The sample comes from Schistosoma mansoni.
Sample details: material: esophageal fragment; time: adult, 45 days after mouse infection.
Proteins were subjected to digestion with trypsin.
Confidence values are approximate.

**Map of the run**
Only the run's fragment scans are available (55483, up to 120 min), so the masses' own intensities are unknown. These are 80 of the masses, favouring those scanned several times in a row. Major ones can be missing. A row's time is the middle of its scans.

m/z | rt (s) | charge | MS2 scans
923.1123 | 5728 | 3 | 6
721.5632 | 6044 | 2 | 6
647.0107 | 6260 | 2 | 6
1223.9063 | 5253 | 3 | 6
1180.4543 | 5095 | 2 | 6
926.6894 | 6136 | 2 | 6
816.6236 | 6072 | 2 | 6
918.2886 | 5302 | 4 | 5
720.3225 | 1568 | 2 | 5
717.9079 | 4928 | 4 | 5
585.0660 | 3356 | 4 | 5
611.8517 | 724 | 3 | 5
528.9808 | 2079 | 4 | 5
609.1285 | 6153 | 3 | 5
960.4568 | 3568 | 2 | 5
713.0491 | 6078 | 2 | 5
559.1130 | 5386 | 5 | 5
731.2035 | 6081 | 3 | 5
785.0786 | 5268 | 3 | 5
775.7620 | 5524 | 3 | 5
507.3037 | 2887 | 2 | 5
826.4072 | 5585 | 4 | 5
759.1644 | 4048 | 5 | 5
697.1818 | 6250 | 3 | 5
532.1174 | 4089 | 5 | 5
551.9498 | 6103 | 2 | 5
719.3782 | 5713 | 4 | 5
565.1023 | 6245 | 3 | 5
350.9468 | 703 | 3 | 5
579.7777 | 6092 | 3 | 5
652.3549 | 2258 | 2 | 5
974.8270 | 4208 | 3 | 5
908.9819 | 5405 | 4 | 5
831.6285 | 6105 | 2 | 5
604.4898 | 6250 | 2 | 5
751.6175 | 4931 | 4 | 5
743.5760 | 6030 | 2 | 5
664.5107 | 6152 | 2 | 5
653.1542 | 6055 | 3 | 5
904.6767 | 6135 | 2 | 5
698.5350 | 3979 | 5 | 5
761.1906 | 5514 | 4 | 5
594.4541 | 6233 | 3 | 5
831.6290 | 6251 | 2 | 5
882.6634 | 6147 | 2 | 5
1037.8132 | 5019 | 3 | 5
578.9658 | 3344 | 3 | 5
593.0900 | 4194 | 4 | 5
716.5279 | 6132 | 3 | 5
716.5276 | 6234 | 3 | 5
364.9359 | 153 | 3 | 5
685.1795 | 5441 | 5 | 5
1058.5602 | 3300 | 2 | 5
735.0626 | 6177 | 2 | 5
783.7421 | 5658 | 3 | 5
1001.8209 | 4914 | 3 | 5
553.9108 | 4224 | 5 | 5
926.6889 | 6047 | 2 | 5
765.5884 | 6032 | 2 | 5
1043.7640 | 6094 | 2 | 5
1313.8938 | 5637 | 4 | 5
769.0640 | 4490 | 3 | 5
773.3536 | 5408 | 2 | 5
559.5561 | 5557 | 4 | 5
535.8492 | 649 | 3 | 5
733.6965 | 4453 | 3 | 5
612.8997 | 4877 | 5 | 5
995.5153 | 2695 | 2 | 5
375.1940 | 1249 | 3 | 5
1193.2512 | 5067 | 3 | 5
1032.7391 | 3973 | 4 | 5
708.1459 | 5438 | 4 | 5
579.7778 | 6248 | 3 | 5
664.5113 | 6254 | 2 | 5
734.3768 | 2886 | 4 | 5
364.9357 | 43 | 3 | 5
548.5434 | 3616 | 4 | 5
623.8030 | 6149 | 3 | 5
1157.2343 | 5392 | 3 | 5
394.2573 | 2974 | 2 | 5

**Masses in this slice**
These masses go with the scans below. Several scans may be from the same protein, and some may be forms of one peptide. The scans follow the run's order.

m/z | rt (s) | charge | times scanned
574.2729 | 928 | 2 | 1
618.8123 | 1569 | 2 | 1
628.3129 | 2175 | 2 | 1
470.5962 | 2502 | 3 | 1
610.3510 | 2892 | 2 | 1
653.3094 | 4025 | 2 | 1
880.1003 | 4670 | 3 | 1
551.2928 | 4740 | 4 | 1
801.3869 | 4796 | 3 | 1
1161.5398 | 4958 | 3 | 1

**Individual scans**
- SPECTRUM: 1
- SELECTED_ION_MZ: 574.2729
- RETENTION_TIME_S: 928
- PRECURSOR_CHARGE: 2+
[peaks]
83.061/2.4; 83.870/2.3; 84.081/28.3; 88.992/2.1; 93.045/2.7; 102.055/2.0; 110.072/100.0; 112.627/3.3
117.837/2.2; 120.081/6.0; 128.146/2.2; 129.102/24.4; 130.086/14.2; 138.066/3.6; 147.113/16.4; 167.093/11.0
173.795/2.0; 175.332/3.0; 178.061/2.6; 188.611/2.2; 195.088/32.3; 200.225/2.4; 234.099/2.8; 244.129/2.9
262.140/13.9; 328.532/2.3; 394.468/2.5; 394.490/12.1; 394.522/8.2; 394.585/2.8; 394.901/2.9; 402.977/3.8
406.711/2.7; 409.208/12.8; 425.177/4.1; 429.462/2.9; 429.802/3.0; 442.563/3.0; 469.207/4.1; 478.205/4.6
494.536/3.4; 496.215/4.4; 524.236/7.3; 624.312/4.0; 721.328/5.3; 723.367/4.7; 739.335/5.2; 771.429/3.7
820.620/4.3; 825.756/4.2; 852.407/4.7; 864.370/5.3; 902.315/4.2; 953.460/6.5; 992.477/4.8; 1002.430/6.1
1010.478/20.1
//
Best hit: HGTEAKDFDK - 0.99
Protein: Transmembrane protein tmp21-related (A0A3Q0KI75)
Annotation:
110.072 immonium H
195.088 b2
84.081 immonium K-NH3
129.102 y1-H2O
1010.478 y9
147.113 y1
130.086 y1-NH3
262.140 y2
409.208 y3
167.093 a2
524.236 y4
953.460 y8
120.081 immonium F
721.328 b7-H2O
739.335 b7
992.477 y9-H2O
723.367 y6
852.407 y7
478.205 b5-H2O
496.215 b5
425.177 b4
624.312 b6
244.129 y2-H2O
102.055 immonium E

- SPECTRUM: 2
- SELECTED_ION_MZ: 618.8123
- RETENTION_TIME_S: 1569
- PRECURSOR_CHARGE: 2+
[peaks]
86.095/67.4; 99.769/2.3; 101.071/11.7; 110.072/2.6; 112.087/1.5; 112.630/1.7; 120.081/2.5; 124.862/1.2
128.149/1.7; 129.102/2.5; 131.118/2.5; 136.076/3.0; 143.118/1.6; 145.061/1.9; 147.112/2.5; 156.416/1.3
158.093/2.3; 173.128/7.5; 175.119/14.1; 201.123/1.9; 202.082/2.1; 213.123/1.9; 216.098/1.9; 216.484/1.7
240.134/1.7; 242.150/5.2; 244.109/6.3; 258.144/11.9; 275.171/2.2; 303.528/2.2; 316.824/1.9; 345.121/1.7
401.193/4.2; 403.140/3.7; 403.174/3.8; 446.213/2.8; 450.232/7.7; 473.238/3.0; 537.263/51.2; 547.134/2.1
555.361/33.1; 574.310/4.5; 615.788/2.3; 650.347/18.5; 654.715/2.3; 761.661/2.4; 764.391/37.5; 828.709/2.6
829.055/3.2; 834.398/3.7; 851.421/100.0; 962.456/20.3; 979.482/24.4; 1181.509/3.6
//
Best hit: SGLQSNISSSTR - 0.99
Protein: Golgi SNAP receptor complex member 1 (G4VTW5)
Annotation:
851.421 y8
86.095 immonium L/I
537.263 y5
764.391 y7
979.482 y9
962.456 y9-NH3
650.347 y6
175.119 y1
258.144 b3
101.071 immonium Q
450.232 y4
173.128 int(IS-CO)
242.150 int(LQ)
834.398 y8-NH3
473.238 b5
158.093 y1-NH3
202.082 int(SN)
216.098 int(QS)
145.061 b2
201.123 int(IS)
240.134 b3-H2O
112.087 immonium R-NH3

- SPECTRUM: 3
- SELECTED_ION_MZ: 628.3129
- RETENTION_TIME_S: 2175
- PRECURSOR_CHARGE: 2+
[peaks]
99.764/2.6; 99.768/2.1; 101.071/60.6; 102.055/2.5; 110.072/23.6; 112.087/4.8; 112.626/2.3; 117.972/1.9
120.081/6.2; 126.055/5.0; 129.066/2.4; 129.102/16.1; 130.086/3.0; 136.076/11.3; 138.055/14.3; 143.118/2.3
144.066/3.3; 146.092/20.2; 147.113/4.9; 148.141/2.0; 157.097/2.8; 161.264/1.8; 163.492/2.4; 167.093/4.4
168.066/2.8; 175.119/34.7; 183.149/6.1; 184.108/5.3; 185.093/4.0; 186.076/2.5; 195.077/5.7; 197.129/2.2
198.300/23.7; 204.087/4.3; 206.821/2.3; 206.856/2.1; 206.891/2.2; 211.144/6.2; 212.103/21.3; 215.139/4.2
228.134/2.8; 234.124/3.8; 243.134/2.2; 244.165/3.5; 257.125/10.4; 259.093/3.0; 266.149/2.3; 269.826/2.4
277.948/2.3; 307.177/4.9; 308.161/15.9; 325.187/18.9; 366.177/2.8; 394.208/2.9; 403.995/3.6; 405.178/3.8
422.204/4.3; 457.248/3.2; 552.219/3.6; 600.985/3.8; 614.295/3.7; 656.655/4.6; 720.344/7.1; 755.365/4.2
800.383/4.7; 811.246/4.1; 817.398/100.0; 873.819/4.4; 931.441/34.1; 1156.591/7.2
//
Best hit: NPLNPTNMAAGR - 0.90
Protein: Golgi SNAP receptor complex member 1 (G4VTW5)
Annotation:
817.398 y8
101.071 int(AG-CO)
175.119 y1
931.441 y9
212.103 b2
325.187 b3
308.161 b3-NH3
720.344 y7
211.144 int(PL)
183.149 int(PL-CO)
195.077 b2-NH3
184.108 a2
307.177 b3-H2O
112.087 immonium R-NH3
422.204 b4-NH3
228.134 int(LN)
129.066 int(AG)

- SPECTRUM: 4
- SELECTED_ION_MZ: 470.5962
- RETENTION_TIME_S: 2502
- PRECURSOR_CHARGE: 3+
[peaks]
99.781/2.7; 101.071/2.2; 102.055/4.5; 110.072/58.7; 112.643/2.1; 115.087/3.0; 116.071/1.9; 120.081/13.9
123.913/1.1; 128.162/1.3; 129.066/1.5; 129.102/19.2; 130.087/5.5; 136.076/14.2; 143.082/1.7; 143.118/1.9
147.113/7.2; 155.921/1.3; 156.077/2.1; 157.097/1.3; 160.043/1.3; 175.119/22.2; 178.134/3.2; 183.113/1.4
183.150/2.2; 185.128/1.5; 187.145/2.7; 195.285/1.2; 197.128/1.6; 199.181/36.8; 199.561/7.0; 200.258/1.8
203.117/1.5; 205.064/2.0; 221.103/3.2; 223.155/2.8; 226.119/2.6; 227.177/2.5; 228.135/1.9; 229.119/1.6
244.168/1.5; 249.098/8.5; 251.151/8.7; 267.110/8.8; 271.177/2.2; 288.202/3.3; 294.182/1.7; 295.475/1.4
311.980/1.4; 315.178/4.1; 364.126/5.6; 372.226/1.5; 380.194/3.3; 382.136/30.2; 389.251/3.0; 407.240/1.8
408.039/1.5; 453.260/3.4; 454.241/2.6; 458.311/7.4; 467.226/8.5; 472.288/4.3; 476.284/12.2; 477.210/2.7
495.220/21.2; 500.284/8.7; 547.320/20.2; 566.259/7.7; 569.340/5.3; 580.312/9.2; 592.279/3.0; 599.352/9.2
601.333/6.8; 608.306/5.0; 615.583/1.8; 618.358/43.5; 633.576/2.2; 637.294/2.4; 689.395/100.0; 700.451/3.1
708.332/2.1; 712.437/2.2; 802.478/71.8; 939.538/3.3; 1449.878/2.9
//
Best hit: LLDEHLAAASTIR - 0.99
Protein: Golgi SNAP receptor complex member 1 (G4VTW5)
Annotation:
689.395 y7
802.478 y8
110.072 immonium H
618.358 y6
199.181 a2
382.136 int(DEH)
175.119 y1
495.220 int(LDEH)
547.320 y5
476.284 y4
580.312 a5
267.110 int(EH)
251.151 int(HL)
249.098 int(EH-H2O)
601.333 y6-NH3
364.126 int(DEH-H2O)
608.306 b5
102.055 immonium E
939.538 y9
288.202 y2
380.194 int(EHL)
389.251 y3
115.087 int(AA-CO)
223.155 int(HL-CO)
227.177 b2
271.177 y2-NH3
143.082 int(AA)
229.119 int(LD)
185.128 int(LA)
372.226 y3-NH3

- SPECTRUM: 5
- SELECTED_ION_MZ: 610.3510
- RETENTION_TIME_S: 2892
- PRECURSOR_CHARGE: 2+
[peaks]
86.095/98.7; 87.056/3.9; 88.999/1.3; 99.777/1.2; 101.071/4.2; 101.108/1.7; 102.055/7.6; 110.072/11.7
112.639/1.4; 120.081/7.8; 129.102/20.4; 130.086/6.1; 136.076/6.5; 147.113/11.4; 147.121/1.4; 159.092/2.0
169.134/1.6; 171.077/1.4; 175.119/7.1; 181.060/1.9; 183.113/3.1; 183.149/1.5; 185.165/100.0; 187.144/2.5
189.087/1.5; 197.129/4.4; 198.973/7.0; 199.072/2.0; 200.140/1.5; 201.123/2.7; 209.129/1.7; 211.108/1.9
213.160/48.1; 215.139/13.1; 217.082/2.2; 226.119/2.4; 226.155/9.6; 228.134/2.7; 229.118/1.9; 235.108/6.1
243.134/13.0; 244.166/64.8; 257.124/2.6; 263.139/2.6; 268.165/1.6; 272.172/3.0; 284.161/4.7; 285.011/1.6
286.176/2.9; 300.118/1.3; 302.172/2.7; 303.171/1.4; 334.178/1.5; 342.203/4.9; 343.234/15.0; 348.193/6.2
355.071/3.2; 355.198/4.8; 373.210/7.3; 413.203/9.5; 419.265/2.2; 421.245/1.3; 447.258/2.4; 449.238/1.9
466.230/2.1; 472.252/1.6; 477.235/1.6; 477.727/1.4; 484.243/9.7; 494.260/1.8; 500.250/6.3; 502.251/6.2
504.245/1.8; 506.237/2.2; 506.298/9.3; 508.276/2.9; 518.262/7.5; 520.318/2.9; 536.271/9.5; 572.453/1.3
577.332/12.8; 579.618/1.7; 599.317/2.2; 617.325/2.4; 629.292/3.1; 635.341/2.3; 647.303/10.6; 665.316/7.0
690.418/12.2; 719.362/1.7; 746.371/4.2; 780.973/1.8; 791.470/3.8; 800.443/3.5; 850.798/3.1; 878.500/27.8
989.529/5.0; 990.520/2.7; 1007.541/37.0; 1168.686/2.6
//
Best hit: VLESTLAYVPK - 0.99
Protein: Ubiquinone biosynthesis protein (A0A3Q0KEM3)
Annotation:
185.165 a2
86.095 immonium L/I
244.166 y2
213.160 b2
1007.541 y9
878.500 y8
129.102 y1-H2O
343.234 y3
215.139 int(TL)
243.134 int(LE)
577.332 y5
690.418 y6
147.113 y1
226.155 y2-H2O
506.298 y4
102.055 immonium E
373.210 int(STLA)
136.076 immonium Y
348.193 int(LAY)
130.086 y1-NH3
235.108 int(AY)
989.529 y9-H2O
342.203 b3
284.161 int(STL-H2O)
197.129 int(VP)
791.470 y7
286.176 int(TLA)
990.520 y9-NH3
302.172 int(STL)
263.139 int(YV)
187.144 int(TL-CO)
447.258 int(LAYV)
217.082 int(ES)
199.072 int(ES-H2O)
449.238 int(TLAY)
101.108 immonium K
169.134 int(VP-CO)
268.165 int(TLA-H2O)
334.178 int(AYV)
189.087 int(ST)
171.077 int(ST-H2O)

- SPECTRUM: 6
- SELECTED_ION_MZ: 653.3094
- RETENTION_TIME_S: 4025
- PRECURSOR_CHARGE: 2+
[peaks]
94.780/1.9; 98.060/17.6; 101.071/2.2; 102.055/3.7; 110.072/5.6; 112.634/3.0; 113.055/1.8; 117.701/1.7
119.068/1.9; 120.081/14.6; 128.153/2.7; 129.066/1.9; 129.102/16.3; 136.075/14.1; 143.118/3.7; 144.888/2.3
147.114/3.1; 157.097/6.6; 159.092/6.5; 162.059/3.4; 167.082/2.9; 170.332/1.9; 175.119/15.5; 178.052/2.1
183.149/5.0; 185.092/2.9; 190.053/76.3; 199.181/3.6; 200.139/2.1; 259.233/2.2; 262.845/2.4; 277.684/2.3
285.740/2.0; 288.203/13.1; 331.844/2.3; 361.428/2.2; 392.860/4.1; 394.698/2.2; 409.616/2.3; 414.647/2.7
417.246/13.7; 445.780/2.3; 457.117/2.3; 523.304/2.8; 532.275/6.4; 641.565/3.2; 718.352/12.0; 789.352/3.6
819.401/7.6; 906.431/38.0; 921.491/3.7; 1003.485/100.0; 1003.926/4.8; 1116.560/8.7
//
Best hit: [+42.0106]-M[+15.9949]IPSTWDELR - 0.99
Protein: Golgi SNAP receptor complex member 1 (G4VTW5)
Annotation:
1003.485 y8
190.053 b1
906.431 y7
175.119 y1
417.246 y3
288.203 y2
718.352 y5
1116.560 y9
819.401 y6
157.097 int(PS-CO)
159.092 immonium W
532.275 y4
102.055 immonium E
162.059 a1
185.092 int(PS)
167.082 int(PS-H2O)

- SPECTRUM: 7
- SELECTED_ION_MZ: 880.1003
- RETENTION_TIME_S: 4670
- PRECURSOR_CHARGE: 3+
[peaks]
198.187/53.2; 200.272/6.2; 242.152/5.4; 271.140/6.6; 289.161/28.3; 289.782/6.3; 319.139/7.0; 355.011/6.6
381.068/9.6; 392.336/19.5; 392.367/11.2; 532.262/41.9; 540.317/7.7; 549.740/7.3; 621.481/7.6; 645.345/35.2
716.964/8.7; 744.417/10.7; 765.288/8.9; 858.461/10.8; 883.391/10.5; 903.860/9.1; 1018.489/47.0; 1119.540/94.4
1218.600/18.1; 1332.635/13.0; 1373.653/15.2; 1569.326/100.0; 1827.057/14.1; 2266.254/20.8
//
Best hit: AASSM[+15.9949]LANGVLAFGNVTC[+57.0215]NVLGWNR - 0.90
Protein: Ubiquinone biosynthesis protein (A0A3Q0KEM3)
Annotation:
1119.540 y9
1018.489 y8
532.262 y4
645.345 y5
289.161 y2
1218.600 y10
1332.635 y11
858.461 y7
744.417 y6
319.139 int(FGN)
271.140 int(NGV)

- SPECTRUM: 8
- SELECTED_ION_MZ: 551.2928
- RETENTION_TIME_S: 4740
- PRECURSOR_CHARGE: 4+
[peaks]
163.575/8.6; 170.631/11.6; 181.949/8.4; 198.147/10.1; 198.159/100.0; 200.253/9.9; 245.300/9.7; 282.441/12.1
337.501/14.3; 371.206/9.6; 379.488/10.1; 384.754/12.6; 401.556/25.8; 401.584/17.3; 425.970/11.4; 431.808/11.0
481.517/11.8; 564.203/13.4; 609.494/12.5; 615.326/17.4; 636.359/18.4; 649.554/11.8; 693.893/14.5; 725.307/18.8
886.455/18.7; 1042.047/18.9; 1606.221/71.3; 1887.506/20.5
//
Best hit: KLESLADEIVQDFVLMHSK - 0.60; alternatively anything else - 0.40
Protein: Transmembrane protein tmp21-related (A0A3Q0KI75), if the peptide is right
Annotation:
886.455 b8
615.326 y5
371.206 y3

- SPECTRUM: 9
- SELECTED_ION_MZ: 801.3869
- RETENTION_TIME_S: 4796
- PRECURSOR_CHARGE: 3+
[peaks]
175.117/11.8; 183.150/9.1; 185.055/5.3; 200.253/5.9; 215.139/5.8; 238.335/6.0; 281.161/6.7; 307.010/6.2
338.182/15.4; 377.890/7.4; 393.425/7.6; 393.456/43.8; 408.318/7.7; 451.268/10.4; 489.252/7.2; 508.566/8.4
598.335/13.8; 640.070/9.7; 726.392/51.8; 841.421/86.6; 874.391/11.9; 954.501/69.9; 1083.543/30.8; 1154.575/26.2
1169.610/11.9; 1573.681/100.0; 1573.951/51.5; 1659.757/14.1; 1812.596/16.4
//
Best hit: GSDSPLSTFPSTAAEIDQFLYR - 0.90
Protein: Ubiquinone biosynthesis protein (A0A3Q0KEM3)
Annotation:
841.421 y6
954.501 y7
726.392 y5
1083.543 y8
1154.575 y9
338.182 y2
598.335 y4
874.391 b9-H2O
175.117 y1
451.268 y3

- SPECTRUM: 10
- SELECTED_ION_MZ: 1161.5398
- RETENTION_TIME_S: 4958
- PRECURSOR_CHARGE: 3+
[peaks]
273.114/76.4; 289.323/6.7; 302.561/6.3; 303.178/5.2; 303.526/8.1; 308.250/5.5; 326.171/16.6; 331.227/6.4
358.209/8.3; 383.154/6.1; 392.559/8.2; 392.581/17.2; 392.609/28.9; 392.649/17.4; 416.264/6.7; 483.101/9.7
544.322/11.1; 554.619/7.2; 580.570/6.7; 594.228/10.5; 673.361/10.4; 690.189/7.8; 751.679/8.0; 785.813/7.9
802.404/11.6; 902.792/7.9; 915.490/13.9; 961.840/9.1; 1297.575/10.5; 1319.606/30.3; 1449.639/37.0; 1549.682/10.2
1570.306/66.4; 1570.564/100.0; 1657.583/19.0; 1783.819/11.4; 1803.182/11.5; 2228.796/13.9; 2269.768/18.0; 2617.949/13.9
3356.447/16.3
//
Best hit: SNAIPEVPSNVDFDTNFSVMC[+57.0215]NEIEEQLQR - 0.90
Protein: Golgi SNAP receptor complex member 1 (G4VTW5)
Annotation:
273.114 b3
1449.639 y11
326.171 int(PEV)
915.490 y7
802.404 y6
544.322 y4
673.361 y5
416.264 y3
303.178 y2

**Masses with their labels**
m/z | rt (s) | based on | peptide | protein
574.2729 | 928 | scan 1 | HGTEAKDFDK | Transmembrane protein tmp21-related (A0A3Q0KI75)
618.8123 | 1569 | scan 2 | SGLQSNISSSTR | Golgi SNAP receptor complex member 1 (G4VTW5)
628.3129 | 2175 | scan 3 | NPLNPTNMAAGR | Golgi SNAP receptor complex member 1 (G4VTW5)
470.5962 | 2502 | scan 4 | LLDEHLAAASTIR | Golgi SNAP receptor complex member 1 (G4VTW5)
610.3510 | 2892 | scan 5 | VLESTLAYVPK | Ubiquinone biosynthesis protein (A0A3Q0KEM3)
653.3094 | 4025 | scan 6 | [+42.0106]-M[+15.9949]IPSTWDELR | Golgi SNAP receptor complex member 1 (G4VTW5)
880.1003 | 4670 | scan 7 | AASSM[+15.9949]LANGVLAFGNVTC[+57.0215]NVLGWNR | Ubiquinone biosynthesis protein (A0A3Q0KEM3)
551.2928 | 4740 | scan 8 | KLESLADEIVQDFVLMHSK (uncertain) | Transmembrane protein tmp21-related (A0A3Q0KI75), if the peptide is right
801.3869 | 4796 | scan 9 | GSDSPLSTFPSTAAEIDQFLYR | Ubiquinone biosynthesis protein (A0A3Q0KEM3)
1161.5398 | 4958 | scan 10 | SNAIPEVPSNVDFDTNFSVMC[+57.0215]NEIEEQLQR | Golgi SNAP receptor complex member 1 (G4VTW5)

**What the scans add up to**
- Scans 2, 3, 4, 6 and 10: 5 peptides of Golgi SNAP receptor complex member 1 (G4VTW5). These scans cover residues 1-10, 52-81, 109-120, 193-204 and 219-231 of its 293 residues.
- Scans 5, 7 and 9: 3 peptides of Ubiquinone biosynthesis protein (A0A3Q0KEM3). These scans cover residues 77-87, 154-175 and 281-305 of its 307 residues.